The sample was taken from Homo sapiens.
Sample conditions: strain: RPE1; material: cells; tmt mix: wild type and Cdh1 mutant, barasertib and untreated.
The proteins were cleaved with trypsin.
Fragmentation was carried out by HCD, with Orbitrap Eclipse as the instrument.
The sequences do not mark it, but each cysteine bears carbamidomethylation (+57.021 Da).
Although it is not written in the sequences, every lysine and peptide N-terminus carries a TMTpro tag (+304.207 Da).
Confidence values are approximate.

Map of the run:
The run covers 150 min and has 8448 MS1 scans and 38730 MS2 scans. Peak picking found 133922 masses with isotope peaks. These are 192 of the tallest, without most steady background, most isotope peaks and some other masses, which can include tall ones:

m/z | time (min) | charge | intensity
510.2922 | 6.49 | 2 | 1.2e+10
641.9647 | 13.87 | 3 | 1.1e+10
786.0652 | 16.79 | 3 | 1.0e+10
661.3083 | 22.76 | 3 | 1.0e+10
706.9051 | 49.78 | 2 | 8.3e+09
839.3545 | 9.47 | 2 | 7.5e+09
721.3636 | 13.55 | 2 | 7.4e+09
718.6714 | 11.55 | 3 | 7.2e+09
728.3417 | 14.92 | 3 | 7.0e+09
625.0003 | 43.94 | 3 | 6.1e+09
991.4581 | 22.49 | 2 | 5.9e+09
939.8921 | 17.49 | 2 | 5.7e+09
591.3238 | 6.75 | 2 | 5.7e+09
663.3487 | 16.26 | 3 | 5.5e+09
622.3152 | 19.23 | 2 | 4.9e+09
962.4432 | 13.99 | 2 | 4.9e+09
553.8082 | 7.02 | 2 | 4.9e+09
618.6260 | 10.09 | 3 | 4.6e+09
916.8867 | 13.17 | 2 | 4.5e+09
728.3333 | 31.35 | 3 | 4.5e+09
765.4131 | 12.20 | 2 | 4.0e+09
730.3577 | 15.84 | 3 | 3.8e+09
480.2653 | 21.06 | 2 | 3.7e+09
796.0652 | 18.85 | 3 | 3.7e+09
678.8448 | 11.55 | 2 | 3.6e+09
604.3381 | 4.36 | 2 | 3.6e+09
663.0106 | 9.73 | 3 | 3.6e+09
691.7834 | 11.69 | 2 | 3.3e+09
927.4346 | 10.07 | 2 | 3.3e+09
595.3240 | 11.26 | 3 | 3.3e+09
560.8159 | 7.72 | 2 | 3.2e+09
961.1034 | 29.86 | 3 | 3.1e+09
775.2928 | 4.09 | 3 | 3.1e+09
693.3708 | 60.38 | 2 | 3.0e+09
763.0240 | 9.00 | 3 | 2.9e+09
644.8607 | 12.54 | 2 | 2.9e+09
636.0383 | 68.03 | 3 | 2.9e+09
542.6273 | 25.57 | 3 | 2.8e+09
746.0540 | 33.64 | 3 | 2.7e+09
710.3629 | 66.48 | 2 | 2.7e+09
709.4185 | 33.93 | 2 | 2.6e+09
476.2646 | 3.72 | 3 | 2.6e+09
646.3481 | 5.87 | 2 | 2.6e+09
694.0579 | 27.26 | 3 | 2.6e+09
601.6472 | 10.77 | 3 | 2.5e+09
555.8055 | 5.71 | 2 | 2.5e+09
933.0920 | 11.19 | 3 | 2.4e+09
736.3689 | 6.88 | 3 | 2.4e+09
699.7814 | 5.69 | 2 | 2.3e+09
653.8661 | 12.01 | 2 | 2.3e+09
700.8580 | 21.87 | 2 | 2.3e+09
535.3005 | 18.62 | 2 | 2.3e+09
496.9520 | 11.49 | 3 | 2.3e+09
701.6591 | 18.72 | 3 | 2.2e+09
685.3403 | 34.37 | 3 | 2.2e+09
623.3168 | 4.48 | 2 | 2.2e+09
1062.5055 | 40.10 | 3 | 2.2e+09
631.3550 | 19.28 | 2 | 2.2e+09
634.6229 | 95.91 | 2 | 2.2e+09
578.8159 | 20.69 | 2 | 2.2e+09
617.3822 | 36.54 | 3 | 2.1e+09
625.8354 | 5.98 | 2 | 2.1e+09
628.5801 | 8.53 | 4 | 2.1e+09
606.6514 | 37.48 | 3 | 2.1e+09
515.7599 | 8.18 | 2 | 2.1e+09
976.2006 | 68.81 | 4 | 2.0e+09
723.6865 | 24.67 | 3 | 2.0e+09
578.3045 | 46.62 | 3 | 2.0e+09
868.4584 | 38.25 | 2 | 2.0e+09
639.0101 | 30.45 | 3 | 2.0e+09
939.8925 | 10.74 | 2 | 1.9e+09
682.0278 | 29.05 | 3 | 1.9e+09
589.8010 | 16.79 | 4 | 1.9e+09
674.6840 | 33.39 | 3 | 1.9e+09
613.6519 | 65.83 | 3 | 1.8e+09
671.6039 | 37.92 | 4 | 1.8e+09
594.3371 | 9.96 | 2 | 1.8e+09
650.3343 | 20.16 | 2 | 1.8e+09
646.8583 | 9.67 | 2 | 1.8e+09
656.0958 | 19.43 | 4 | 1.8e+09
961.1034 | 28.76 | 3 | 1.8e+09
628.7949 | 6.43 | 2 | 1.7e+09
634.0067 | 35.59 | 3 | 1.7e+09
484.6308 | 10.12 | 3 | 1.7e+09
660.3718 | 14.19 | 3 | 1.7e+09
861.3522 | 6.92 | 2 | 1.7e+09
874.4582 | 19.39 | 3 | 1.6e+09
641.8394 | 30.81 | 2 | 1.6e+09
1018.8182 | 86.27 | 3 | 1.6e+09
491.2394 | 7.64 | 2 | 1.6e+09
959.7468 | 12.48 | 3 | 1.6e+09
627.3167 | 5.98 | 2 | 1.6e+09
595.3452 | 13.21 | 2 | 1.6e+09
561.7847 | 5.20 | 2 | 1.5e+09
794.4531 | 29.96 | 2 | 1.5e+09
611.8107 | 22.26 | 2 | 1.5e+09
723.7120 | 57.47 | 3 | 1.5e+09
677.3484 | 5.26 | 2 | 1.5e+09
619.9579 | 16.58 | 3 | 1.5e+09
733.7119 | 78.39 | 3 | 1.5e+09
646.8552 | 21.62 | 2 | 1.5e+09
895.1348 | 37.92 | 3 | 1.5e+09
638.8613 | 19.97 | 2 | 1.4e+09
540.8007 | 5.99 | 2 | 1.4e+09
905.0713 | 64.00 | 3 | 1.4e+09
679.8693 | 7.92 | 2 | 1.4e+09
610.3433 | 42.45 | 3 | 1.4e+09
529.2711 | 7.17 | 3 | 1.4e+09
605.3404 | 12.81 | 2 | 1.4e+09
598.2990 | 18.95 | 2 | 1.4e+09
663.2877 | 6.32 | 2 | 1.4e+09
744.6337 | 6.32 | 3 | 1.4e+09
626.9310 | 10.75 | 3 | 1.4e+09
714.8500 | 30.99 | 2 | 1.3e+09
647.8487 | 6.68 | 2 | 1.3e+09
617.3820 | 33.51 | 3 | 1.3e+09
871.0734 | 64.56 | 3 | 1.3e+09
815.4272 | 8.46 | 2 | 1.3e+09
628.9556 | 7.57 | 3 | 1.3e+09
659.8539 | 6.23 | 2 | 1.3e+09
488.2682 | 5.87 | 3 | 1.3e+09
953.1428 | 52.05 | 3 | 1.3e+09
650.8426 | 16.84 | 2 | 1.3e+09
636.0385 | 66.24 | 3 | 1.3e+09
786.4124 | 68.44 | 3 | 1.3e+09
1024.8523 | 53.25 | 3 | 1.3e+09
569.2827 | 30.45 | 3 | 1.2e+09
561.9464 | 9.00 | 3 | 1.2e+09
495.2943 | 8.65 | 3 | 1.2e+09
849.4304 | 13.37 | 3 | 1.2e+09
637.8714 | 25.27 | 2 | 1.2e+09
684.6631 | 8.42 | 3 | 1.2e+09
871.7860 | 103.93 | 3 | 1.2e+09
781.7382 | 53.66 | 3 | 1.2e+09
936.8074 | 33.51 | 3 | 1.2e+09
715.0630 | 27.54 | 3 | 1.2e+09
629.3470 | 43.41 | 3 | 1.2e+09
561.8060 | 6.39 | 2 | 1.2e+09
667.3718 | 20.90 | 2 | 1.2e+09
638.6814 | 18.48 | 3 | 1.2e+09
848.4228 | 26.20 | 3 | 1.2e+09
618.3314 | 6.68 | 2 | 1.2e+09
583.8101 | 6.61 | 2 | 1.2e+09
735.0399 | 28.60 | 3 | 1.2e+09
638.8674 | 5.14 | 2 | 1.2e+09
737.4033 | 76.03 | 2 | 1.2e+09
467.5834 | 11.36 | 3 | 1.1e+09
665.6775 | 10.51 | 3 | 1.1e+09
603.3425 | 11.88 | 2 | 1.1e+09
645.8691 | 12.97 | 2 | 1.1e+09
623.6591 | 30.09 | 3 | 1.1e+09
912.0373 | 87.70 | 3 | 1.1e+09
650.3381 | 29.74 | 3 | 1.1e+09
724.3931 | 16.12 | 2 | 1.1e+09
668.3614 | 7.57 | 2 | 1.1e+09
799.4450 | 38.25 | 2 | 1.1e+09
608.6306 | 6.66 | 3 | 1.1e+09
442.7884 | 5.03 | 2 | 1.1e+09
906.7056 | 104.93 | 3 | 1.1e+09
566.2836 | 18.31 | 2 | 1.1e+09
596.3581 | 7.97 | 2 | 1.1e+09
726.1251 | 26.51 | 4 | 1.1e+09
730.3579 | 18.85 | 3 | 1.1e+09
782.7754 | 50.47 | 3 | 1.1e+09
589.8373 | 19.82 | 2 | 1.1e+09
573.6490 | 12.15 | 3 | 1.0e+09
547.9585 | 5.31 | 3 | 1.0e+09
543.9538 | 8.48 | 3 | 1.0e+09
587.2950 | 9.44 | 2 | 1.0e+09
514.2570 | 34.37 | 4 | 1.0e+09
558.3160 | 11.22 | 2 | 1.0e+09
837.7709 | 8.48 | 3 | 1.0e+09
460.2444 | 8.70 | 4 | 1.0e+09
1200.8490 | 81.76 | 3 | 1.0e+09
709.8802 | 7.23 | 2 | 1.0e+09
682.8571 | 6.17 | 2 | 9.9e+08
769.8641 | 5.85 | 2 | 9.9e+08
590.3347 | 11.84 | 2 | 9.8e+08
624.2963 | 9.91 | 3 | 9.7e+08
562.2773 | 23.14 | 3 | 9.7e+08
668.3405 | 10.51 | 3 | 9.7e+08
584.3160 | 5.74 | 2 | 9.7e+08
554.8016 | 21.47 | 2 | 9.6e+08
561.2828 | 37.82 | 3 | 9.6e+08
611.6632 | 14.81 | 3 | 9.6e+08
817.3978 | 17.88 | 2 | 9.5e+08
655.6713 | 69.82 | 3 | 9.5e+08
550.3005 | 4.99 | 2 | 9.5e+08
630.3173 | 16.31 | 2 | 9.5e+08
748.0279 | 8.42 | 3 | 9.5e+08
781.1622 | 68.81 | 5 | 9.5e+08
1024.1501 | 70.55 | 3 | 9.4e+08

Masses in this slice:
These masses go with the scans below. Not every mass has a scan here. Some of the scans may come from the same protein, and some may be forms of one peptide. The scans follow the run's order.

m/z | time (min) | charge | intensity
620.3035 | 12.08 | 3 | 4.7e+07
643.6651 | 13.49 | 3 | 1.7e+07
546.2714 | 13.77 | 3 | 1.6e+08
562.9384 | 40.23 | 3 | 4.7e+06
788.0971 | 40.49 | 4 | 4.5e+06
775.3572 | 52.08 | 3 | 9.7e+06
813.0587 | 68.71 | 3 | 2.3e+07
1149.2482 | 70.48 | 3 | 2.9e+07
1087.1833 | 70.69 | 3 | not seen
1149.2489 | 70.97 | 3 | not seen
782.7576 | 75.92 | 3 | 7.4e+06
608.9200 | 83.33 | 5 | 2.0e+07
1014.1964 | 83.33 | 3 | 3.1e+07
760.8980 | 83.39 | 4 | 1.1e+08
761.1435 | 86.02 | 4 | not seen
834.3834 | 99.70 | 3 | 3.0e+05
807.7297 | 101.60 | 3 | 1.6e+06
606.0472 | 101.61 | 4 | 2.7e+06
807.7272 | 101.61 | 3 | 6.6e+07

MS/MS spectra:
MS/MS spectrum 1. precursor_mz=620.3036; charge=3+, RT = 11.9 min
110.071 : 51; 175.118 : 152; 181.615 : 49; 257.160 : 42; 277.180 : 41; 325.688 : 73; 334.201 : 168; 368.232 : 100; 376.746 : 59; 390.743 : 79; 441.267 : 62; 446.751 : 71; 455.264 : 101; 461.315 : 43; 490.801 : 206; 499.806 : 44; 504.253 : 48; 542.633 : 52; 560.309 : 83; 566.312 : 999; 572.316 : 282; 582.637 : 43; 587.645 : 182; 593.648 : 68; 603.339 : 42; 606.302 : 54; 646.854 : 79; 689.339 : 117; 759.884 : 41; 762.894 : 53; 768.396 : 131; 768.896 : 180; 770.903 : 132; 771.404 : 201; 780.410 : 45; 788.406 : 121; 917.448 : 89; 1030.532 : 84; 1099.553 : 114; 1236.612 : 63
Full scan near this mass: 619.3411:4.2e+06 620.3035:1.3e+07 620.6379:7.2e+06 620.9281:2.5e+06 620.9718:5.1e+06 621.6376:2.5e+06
Fragment annotation: y1 +R at 175.12; y5 at 606.30; b1 +R at 461.32; b5++ at 504.25; y2-NH3 at 257.16; y6-CH4SO at 689.34; y7-CH4SO at 788.41; y8-CH4SO at 917.45; y9-CH4SO at 1030.53; b3-H3PO4++ at 334.20; b4-H3PO4++ at 390.74; b5-H3PO4++ at 455.26; precursor-H3PO4+++ at 587.65; imm H at 110.07
Putative peptide: RHS[+79.9663]LEVM[+15.9949]NSMVR
Confidence in the match: 95%
Runners-up: none close

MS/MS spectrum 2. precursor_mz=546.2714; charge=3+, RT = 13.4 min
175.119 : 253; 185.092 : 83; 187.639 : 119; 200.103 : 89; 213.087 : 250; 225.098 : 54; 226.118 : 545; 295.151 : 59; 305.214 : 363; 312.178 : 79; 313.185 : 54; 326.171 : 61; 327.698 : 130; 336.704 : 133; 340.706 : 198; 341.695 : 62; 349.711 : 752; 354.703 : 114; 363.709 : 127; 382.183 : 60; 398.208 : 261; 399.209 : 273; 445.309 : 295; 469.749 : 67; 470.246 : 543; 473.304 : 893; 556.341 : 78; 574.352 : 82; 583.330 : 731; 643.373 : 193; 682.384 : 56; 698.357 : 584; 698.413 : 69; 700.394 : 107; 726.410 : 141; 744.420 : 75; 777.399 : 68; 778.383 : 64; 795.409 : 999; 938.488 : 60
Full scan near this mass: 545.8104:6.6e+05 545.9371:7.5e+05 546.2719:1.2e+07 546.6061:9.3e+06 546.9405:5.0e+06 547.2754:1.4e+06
Fragment annotation: y1 +R at 175.12; y2 +H at 312.18; y3 +S at 399.21; y4 +A at 470.25; y5 +L at 583.33; y6 +D at 698.36; y7 +P at 795.41; y7++ at 398.21; b2 +PA at 473.30; b3 +T at 574.35; y2-NH3 at 295.15; y3-NH3 at 382.18; y7-H2O at 777.40; y7-NH3 at 778.38; b3-H2O at 556.34; b4-H2O at 643.37; b5-H3PO4 at 744.42; a2 at 445.31; internal PD-CO at 185.09; internal PD at 213.09; internal SH at 225.10; internal PDL at 326.17; intact tag at 305.21
Putative peptide: PATST[+79.9663]PDLASHR
Confidence in the match: 55%
Runners-up: PATS[+79.9663]TPDLASHR (40%)
Same sequence; the site is what is uncertain.

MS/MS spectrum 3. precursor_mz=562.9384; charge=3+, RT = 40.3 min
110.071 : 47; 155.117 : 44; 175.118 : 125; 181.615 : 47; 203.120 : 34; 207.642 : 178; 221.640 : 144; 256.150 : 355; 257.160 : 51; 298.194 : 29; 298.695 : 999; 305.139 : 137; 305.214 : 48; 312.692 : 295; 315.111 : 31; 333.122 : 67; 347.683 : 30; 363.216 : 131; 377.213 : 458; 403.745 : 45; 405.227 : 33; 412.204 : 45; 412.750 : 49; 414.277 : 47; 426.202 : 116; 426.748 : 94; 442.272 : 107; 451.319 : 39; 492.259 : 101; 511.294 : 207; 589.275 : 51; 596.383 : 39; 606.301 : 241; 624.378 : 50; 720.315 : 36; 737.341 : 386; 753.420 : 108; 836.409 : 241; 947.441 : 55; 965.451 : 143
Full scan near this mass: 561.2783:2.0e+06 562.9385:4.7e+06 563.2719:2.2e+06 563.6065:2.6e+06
Fragment annotation: y1 +R at 175.12; y3 +MV at 405.23; y4 +S at 492.26; y5 +N at 606.30; y6 +M at 737.34; y7 +V at 836.41; y8 +E at 965.45; b1 +H at 442.27; b1++ at 221.64; b2++ +S[+79.9663] at 305.14; b4++ +LE at 426.20; y2-NH3 at 257.16; y5-NH3 at 589.28; y6-NH3 at 720.32; y8-H2O at 947.44; b2-H3PO4 at 511.29; b2-H3PO4++ at 256.15; b3-H3PO4 at 624.38; b3-H3PO4++ at 312.69; b4-H3PO4 at 753.42; b4-H3PO4++ at 377.21; b5-H3PO4++ at 426.75; a1 at 414.28; internal MNS-H2O at 315.11; internal MNS at 333.12; imm H at 110.07; intact tag at 305.21
Putative peptide: HS[+79.9663]LEVMNSMVR
Confidence in the match: 99%
Runners-up: none close

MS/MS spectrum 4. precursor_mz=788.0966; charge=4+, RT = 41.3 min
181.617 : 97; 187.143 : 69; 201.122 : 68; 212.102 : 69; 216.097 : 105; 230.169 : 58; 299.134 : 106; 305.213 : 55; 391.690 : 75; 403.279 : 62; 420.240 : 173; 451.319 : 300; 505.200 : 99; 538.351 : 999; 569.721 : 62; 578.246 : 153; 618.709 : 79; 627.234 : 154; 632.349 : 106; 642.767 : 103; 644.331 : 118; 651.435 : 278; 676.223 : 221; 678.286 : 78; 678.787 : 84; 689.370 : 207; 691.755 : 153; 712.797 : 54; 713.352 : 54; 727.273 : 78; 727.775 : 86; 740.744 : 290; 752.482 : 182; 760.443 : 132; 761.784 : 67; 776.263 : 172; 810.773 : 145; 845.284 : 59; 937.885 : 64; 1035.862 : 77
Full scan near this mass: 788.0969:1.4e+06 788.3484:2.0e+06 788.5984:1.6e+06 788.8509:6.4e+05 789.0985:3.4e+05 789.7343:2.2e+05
Fragment annotation: y1 +K at 451.32; y2 +S at 538.35; y3 +I at 651.44; y4 +T at 752.48; b1 +D at 420.24; b3 +SH at 644.33; b7++ at 618.71; b8++ +D at 676.22; b9++ +E at 740.74; b10++ +A at 776.26; b4-H3PO4 at 713.35; b6-H3PO4++ at 505.20; b7-H3PO4++ at 569.72; b8-H3PO4++ at 627.23; b9-H3PO4++ at 691.76; b10-H3PO4++ at 727.27; b11-H2O++ at 810.77; internal LS at 201.12; internal SQ at 216.10; intact tag at 305.21; b10-H3PO4++ M+1 at 727.78
Putative peptide: DSHS[+79.9663]S[+79.9663]EEDEASSQTDLSQTISK
Confidence in the match: 90%
Runners-up: DS[+79.9663]HSS[+79.9663]EEDEASSQTDLSQTISK (5%)
Same sequence; the site is what is uncertain.

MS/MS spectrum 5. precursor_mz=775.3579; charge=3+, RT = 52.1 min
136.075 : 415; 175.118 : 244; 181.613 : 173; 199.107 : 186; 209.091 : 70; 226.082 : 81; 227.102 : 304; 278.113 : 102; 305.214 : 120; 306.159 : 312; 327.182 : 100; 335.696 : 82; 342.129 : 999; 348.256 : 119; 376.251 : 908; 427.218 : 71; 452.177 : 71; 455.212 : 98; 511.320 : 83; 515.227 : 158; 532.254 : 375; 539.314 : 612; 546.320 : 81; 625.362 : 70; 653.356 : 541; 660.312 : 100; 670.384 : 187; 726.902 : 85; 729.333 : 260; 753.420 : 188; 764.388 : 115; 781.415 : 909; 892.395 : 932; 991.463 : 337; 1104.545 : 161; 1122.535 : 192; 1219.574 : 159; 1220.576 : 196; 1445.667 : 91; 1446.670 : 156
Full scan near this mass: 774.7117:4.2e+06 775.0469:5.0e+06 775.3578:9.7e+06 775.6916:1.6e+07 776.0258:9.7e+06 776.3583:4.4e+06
Fragment annotation: y1 +R at 175.12; y2 +M at 306.16; y4 +PE at 532.25; y5 +Q at 660.31; b1 +A at 376.25; b2 +Y at 539.31; b3 +N at 653.36; b4 +Q at 781.42; b7 +PED at 1122.54; y4-NH3 at 515.23; y6-H3PO4 at 729.33; y7-H3PO4 at 892.40; y8-H3PO4 at 991.46; y10-H3PO4 at 1219.57; y12-H3PO4 at 1445.67; b4-NH3 at 764.39; a1 at 348.26; a2 at 511.32; a3 at 625.36; a4 at 753.42; internal PE-CO at 199.11; internal PE-H2O at 209.09; internal PE at 227.10; internal YN at 278.11; internal PED at 342.13; internal PEDL at 455.21; imm Y at 136.08; intact tag at 305.21; y10-H3PO4 M+1 at 1220.58; y12-H3PO4 M+1 at 1446.67
Putative peptide: AYNQPEDLVYS[+79.9663]QPEMR
Confidence in the match: 99%
Runners-up: none close

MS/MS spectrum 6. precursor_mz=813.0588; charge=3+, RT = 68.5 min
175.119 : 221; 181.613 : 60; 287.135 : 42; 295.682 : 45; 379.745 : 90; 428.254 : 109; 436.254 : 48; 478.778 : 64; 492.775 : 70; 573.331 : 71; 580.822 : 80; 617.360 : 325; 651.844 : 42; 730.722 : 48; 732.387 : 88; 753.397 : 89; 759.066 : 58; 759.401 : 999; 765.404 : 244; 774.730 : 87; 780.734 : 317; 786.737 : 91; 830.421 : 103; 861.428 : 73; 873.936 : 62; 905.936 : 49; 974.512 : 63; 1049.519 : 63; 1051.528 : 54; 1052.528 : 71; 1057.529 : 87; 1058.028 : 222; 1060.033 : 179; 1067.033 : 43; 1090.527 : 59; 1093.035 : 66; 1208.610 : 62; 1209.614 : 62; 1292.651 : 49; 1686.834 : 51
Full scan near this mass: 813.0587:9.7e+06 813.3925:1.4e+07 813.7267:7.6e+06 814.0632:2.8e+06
Fragment annotation: y1 +R at 175.12; y5 at 617.36; y6 +D at 732.39; y7 +E at 861.43; y8 +L at 974.51; y10 +FS at 1208.61; b2++ +ER at 295.68; y2-NH3 at 287.14; b2-NH3 at 573.33; b5-H3PO4++ at 428.25; b6-H3PO4++ at 492.78; y10 M+1 at 1209.61
Putative peptide: ERPVS[+79.9663]EM[+15.9949]FSLEDSIIER
Confidence in the match: 99%
Runners-up: none close

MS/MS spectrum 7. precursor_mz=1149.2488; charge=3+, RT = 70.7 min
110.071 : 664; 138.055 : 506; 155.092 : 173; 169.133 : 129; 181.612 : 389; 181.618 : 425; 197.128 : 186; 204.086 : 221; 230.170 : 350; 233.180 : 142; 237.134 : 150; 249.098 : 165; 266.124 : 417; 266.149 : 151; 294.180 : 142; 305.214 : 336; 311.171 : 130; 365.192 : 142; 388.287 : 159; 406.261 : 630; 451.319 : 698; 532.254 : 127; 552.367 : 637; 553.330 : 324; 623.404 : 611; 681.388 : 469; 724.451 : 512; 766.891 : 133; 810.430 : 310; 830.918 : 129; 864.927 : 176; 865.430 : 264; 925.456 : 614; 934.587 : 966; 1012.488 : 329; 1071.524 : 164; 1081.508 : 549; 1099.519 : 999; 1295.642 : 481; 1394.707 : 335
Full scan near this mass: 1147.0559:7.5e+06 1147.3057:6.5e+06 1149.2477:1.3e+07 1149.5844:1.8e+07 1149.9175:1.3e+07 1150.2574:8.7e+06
Fragment annotation: y1 +K at 451.32; y2 +T at 552.37; y3 +A at 623.40; y4 +T at 724.45; y6 +PL at 934.59; b1 +T at 406.26; b2 +F at 553.33; b3 +Q at 681.39; b4 +E at 810.43; b5 +D at 925.46; b6 +S at 1012.49; b7 +S at 1099.52; b9 +PV at 1295.64; b10 +V at 1394.71; b7-H2O at 1081.51; b13-H3PO4++ at 864.93; a7 at 1071.52; internal PV-CO at 169.13; internal PV at 197.13; internal VH at 237.13; internal HQ at 266.12; internal VHQ at 365.19; imm H at 110.07; intact tag at 305.21; b13-H3PO4++ M+1 at 865.43
Putative peptide: TFQEDSSPVVHQS[+79.9663]LQEVSEPLTATK
Confidence in the match: 90%
Runners-up: TFQEDSSPVVHQSLQEVS[+79.9663]EPLTATK (10%)
Same sequence; the site is what is uncertain.

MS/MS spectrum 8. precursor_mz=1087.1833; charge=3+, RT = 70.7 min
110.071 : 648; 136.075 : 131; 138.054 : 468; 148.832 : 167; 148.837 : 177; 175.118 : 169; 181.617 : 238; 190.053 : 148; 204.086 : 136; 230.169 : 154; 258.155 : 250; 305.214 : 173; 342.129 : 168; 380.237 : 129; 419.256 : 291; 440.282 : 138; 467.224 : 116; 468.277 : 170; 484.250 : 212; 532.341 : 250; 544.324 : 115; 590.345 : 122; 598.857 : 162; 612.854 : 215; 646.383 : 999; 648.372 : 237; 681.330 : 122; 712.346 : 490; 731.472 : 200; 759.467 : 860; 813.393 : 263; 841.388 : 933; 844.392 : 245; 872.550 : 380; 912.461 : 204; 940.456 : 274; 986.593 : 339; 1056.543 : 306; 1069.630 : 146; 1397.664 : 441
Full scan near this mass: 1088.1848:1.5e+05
Fragment annotation: y1 +R at 175.12; b1 +N at 419.26; b2 +L at 532.34; b3 +N at 646.38; b4 +I at 759.47; b5 +I at 872.55; b6 +N at 986.59; b8++ +TH at 612.85; b9++ +A at 648.37; y2-CH4SO at 258.16; y4-CH4SO at 484.25; b7-H2O at 1069.63; a4 at 731.47; internal PED at 342.13; imm H at 110.07; imm Y at 136.08; intact tag at 305.21
Putative peptide: NLNIINTHAYNQPEDLVYS[+79.9663]QPEM[+15.9949]R
Confidence in the match: 40%
Runners-up: NLNIINTHAYNQPEDLVY[+79.9663]SQPEM[+15.9949]R (25%); NLNIINTHAY[+79.9663]NQPEDLVYSQPEM[+15.9949]R (20%)
Same sequence; the site is what is uncertain.

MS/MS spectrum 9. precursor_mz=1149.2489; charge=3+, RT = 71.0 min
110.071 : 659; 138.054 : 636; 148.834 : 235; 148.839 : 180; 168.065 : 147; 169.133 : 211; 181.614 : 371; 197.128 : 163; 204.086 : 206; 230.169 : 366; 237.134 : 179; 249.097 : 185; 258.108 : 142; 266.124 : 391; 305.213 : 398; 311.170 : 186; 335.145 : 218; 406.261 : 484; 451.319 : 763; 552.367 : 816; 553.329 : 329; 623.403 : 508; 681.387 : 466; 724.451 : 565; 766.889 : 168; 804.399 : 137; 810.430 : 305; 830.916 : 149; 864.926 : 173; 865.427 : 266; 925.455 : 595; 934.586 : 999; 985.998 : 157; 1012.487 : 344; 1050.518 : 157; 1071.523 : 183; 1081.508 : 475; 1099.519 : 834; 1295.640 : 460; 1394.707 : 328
Same precursor as scan 7 and at about the same time. The peaks in common include that scan's b7, b9, b10, y1, y2, y3, y4 and y6.
Fragment annotation: y1 +K at 451.32; y2 +T at 552.37; y3 +A at 623.40; y4 +T at 724.45; y6 +PL at 934.59; b1 +T at 406.26; b2 +F at 553.33; b3 +Q at 681.39; b4 +E at 810.43; b5 +D at 925.46; b6 +S at 1012.49; b7 +S at 1099.52; b9 +PV at 1295.64; b10 +V at 1394.71; b7-H2O at 1081.51; b13-H3PO4++ at 864.93; a7 at 1071.52; internal PV-CO at 169.13; internal PV at 197.13; internal VH at 237.13; internal QE at 258.11; internal HQ at 266.12; imm H at 110.07; intact tag at 305.21; b13-H3PO4++ M+1 at 865.43
Putative peptide: TFQEDSSPVVHQS[+79.9663]LQEVSEPLTATK
Confidence in the match: 90%
Runners-up: TFQEDSSPVVHQSLQEVS[+79.9663]EPLTATK (10%)
Same sequence; the site is what is uncertain.

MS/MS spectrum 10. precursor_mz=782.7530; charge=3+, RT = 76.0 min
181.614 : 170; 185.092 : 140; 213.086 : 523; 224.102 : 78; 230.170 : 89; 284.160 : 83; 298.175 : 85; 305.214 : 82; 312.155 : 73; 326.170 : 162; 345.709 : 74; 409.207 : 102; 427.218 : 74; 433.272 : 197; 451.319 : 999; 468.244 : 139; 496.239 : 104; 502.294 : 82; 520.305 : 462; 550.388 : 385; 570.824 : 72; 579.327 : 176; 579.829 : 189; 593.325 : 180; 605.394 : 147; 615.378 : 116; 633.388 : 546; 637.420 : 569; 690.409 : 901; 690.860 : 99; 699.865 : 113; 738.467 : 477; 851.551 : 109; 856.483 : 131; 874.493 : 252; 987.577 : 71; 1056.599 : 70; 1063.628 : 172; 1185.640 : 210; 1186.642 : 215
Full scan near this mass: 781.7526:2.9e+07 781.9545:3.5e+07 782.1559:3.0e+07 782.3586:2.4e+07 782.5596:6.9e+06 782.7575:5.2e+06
Fragment annotation: y1 +K at 451.32; y2 +V at 550.39; y3 +S at 637.42; y4 +T at 738.47; y5 +L at 851.55; y7 +PD at 1063.63; b2 +GA at 433.27; b3 +S at 520.31; b4 +L at 633.39; b5 +G at 690.41; b7 +PS at 874.49; b8 +I at 987.58; b3-H2O at 502.29; b4-H2O at 615.38; b7-H2O at 856.48; b9-H3PO4 at 1056.60; b10-H3PO4 at 1185.64; a4 at 605.39; internal PS at 185.09; internal PD at 213.09; internal PSI at 298.18; internal PDL at 326.17; internal PDLT at 427.22; intact tag at 305.21; b10-H3PO4 M+1 at 1186.64
Putative peptide: GASLGPSIS[+79.9663]EPDLTSVK
Confidence in the match: 99%
Runners-up: none close

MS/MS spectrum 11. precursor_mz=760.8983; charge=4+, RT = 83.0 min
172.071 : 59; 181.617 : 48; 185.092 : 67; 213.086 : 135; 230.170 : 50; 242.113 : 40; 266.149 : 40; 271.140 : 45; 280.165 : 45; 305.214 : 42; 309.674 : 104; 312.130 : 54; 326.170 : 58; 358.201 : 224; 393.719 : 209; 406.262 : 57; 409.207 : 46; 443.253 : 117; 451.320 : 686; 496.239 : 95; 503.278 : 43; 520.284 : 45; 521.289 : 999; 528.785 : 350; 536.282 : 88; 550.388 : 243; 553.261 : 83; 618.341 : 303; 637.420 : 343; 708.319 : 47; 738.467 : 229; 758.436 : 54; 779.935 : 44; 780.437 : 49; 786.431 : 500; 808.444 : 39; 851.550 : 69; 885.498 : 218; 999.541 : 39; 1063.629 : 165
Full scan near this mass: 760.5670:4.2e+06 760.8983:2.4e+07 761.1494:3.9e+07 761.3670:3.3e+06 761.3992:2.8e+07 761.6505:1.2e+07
Fragment annotation: y1 +K at 451.32; y2 +V at 550.39; y3 +S at 637.42; y4 +T at 738.47; y5 +L at 851.55; y7 +PD at 1063.63; b1 +T at 406.26; b2 +D at 521.29; b3 +P at 618.34; b5 +PA at 786.43; b6 +V at 885.50; b7 +N at 999.54; y12-H3PO4++ at 779.94; y13-H3PO4++ at 808.44; b2-H2O at 503.28; a5 at 758.44; internal NG at 172.07; internal DP-CO at 185.09; internal DP at 213.09; internal PPA at 266.15; internal VNG at 271.14; internal PDL at 326.17; internal PPAVNG at 536.28; intact tag at 305.21; y12-H3PO4++ M+1 at 780.44
Putative peptide: TDPPAVNGASLGPS[+79.9663]ISEPDLTSVK
Confidence in the match: 45%
Runners-up: TDPPAVNGASLGPSIS[+79.9663]EPDLTSVK (45%); TDPPAVNGAS[+79.9663]LGPSISEPDLTSVK (10%)
Same sequence; the site is what is uncertain.

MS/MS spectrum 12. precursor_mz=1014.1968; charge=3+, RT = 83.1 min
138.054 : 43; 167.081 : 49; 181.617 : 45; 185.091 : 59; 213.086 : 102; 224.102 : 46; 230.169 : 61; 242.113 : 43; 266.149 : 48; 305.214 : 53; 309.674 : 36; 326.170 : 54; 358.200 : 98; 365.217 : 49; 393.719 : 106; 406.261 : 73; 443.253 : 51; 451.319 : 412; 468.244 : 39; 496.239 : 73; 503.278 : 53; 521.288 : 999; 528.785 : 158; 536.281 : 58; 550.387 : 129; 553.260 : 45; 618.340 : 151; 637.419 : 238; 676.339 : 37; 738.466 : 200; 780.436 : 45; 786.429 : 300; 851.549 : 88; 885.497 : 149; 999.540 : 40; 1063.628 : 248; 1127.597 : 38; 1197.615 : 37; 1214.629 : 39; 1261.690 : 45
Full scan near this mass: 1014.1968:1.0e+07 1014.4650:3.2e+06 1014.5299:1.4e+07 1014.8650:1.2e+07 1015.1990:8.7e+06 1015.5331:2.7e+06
Relative to scan 10, this peptide measures about 694.33 Da heavier. The peaks in common include scan 10's y1, y2, y3, y4, y5 and y7. Moved by the same mass: that scan's b2 to 1127.60 (b9 here), b3 to 1214.63 (b10 here).
Fragment annotation: y1 +K at 451.32; y2 +V at 550.39; y3 +S at 637.42; y4 +T at 738.47; y5 +L at 851.55; y7 +PD at 1063.63; b1 +T at 406.26; b2 +D at 521.29; b3 +P at 618.34; b5 +PA at 786.43; b6 +V at 885.50; b7 +N at 999.54; b9 +GA at 1127.60; b10 +S at 1214.63; y9-H3PO4 at 1261.69; b2-H2O at 503.28; b10-NH3 at 1197.62; internal PS-H2O at 167.08; internal PS at 185.09; internal DP at 213.09; internal GPS-H2O at 224.10; internal GPS at 242.11; internal PPA at 266.15; internal PDL at 326.17; internal PPAV at 365.22; internal PPAVNG at 536.28; intact tag at 305.21
Putative peptide: TDPPAVNGASLGPSIS[+79.9663]EPDLTSVK
Confidence in the match: 85%
Runners-up: TDPPAVNGASLGPS[+79.9663]ISEPDLTSVK (15%)
Same sequence; the site is what is uncertain.

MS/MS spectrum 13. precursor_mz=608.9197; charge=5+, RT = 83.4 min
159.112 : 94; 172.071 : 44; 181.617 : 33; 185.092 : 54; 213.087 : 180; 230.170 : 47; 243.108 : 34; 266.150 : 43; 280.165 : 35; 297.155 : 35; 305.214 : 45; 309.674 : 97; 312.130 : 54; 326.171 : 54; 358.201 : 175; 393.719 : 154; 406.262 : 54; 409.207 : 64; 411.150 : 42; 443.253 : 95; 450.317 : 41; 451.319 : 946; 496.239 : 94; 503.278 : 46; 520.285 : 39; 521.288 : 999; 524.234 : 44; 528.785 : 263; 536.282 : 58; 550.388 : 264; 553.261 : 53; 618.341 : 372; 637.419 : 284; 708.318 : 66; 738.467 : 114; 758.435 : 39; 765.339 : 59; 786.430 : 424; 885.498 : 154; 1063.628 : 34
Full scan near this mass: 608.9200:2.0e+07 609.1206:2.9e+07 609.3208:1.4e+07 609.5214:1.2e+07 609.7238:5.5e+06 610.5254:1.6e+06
Fragment annotation: y1 +K at 451.32; y2 +V at 550.39; y3 +S at 637.42; y4 +T at 738.47; y7 +PDL at 1063.63; b1 +T at 406.26; b2 +D at 521.29; b3 +P at 618.34; b5 +PA at 786.43; b6 +V at 885.50; b2-H2O at 503.28; a5 at 758.44; internal NG at 172.07; internal PS at 185.09; internal DP at 213.09; internal NGA at 243.11; internal PPA at 266.15; internal PDL at 326.17; internal PPAVNG at 536.28; intact tag at 305.21
Putative peptide: TDPPAVNGASLGPSIS[+79.9663]EPDLTSVK
Confidence in the match: 30%
Runners-up: TDPPAVNGAS[+79.9663]LGPSISEPDLTSVK (30%); TDPPAVNGASLGPS[+79.9663]ISEPDLTSVK (25%)
Same sequence; the site is what is uncertain.

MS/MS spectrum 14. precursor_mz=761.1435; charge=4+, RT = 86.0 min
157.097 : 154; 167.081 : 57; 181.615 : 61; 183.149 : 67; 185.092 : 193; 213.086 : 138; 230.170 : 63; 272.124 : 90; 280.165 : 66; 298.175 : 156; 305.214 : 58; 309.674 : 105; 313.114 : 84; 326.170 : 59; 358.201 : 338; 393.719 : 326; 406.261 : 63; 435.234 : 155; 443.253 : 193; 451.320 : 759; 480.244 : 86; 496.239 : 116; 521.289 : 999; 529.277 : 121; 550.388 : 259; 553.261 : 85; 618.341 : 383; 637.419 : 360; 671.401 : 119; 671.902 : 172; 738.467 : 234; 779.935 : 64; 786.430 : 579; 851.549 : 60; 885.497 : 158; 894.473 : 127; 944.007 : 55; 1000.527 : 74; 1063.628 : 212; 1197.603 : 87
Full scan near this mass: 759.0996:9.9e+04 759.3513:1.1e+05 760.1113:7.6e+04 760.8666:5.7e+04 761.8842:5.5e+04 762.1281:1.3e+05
Relative to scan 12, the neutral mass is about 0.98 Da heavier. Shared peaks include scan 12's b5, b6, y1, y2, y3, y4, y5 and y7. Shifted by that mass: that scan's b7 to 1000.53.
Fragment annotation: y1 +K at 451.32; y2 +V at 550.39; y3 +S at 637.42; y4 +T at 738.47; y5 +L at 851.55; y7 +PD at 1063.63; b1 +T at 406.26; b2 +D at 521.29; b3 +P at 618.34; b5 +PA at 786.43; b6 +V at 885.50; b7 +N[+0.9840] at 1000.53; y12-H2O++ at 779.94; b10-H3PO4 at 1197.60; internal PS-CO at 157.10; internal PS-H2O at 167.08; internal PS at 185.09; internal DP at 213.09; internal VN[+0.9840]G at 272.12; internal PSI-H2O at 280.17; internal PSI at 298.18; internal PDL at 326.17; internal PPAVN[+0.9840] at 480.24; intact tag at 305.21
Putative peptide: TDPPAVN[+0.9840]GAS[+79.9663]LGPSISEPDLTSVK
Confidence in the match: 90%
Runners-up: none close

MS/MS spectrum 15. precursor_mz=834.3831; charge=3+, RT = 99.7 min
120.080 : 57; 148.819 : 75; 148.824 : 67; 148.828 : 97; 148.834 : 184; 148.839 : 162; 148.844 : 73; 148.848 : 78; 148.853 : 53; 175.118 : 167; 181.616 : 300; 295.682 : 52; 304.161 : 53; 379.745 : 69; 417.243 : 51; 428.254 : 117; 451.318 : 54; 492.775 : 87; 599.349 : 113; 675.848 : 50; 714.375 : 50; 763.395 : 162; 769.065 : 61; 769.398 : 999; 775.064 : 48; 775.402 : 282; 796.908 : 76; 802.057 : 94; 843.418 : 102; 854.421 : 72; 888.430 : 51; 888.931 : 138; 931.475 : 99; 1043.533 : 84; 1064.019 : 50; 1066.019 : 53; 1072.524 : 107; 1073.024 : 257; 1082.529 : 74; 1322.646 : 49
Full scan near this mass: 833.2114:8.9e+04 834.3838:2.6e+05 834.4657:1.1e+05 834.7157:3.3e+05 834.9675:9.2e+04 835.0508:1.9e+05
Fragment annotation: y1 +R at 175.12; y2 +E at 304.16; y3 +I at 417.24; b2++ +ER at 295.68; b6 at 1082.53; y5-H3PO4 at 599.35; y6-H3PO4 at 714.38; y7-H3PO4 at 843.42; y9-H3PO4 at 1043.53; b5-H3PO4++ at 428.25; b6-H3PO4++ at 492.78; imm F at 120.08
Putative peptide: ERPVS[+79.9663]EMFSLEDS[+79.9663]IIER
Confidence in the match: 98%
Runners-up: none close

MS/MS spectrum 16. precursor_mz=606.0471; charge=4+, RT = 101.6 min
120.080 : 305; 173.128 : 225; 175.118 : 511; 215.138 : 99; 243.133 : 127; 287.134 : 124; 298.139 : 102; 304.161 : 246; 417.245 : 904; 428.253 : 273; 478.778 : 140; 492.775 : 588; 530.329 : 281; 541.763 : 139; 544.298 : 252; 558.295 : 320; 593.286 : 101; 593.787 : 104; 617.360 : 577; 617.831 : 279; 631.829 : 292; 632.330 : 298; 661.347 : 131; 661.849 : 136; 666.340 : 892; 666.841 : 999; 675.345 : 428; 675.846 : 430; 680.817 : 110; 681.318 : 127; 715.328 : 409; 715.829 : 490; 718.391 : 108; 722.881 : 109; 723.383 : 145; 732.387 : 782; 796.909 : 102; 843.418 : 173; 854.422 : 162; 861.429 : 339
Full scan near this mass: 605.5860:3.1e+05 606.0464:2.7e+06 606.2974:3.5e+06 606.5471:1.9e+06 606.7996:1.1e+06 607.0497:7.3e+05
Against scan 15, the neutral mass is about 79.97 Da lighter. Shared peaks include scan 15's y1, y2 and y3.
Fragment annotation: y1 +R at 175.12; y2 +E at 304.16; y3 +I at 417.25; y4 +I at 530.33; y5 +S at 617.36; y6 +D at 732.39; y7 +E at 861.43; b6++ at 541.76; b8++ +MF at 680.82; y2-NH3 at 287.13; y7-H2O at 843.42; b5-H3PO4++ at 428.25; b6-H3PO4++ at 492.78; b7-H3PO4++ at 558.30; b8-H3PO4++ at 631.83; b9-H3PO4++ at 675.35; b9-H2O++ at 715.33; internal LE-CO at 215.14; internal LE at 243.13; imm F at 120.08; b8-H3PO4++ M+1 at 632.33; b9-H3PO4++ M+1 at 675.85; b8++ M+1 at 681.32; b9-H2O++ M+1 at 715.83
Putative peptide: ERPVS[+79.9663]EMFSLEDSIIER
Confidence in the match: 99%
Runners-up: none close

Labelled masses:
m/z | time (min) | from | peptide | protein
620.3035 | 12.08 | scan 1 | RHS[+79.9663]LEVM[+15.9949]NSMVR | PTPN14
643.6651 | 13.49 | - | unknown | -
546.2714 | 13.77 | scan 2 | PATST[+79.9663]PDLASHR (site uncertain) | PTPN14
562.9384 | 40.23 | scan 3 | HS[+79.9663]LEVMNSMVR | PTPN14
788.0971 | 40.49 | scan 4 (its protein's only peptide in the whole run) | DSHS[+79.9663]S[+79.9663]EEDEASSQTDLSQTISK (site uncertain) | TOR1AIP1 (rests on one peptide)
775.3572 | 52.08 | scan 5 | AYNQPEDLVYS[+79.9663]QPEMR | PTPN14
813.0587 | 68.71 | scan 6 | ERPVS[+79.9663]EM[+15.9949]FSLEDSIIER | PTPN14
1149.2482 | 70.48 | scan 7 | TFQEDSSPVVHQS[+79.9663]LQEVSEPLTATK (site uncertain) | PTPN14
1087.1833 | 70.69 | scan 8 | NLNIINTHAYNQPEDLVYS[+79.9663]QPEM[+15.9949]R (site uncertain) | PTPN14
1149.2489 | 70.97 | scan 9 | TFQEDSSPVVHQS[+79.9663]LQEVSEPLTATK (site uncertain) | PTPN14
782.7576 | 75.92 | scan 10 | GASLGPSIS[+79.9663]EPDLTSVK | PTPN14
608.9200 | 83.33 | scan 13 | TDPPAVNGASLGPSIS[+79.9663]EPDLTSVK (site uncertain) | PTPN14
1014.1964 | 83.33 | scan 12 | TDPPAVNGASLGPSIS[+79.9663]EPDLTSVK (site uncertain) | PTPN14
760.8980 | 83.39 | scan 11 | TDPPAVNGASLGPS[+79.9663]ISEPDLTSVK (site uncertain) | PTPN14
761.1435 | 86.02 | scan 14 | TDPPAVN[+0.9840]GAS[+79.9663]LGPSISEPDLTSVK | PTPN14
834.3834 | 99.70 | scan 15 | ERPVS[+79.9663]EMFSLEDS[+79.9663]IIER | PTPN14
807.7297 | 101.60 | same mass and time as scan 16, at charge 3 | ERPVS[+79.9663]EMFSLEDSIIER | PTPN14
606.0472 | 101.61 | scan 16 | ERPVS[+79.9663]EMFSLEDSIIER | PTPN14
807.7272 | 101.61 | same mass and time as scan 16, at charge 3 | ERPVS[+79.9663]EMFSLEDSIIER | PTPN14

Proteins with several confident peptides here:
- Scans 1, 2, 3, 5, 6, 7, 8, 9, 10, 11, 12, 13, 14, 15 and 16: 9 peptides of Tyrosine-protein phosphatase non-receptor type 14 (PTPN14, Q15678). These scans cover residues 468-491, 575-586, 608-632, 640-651, 794-817 and 827-843 of its 1187 residues.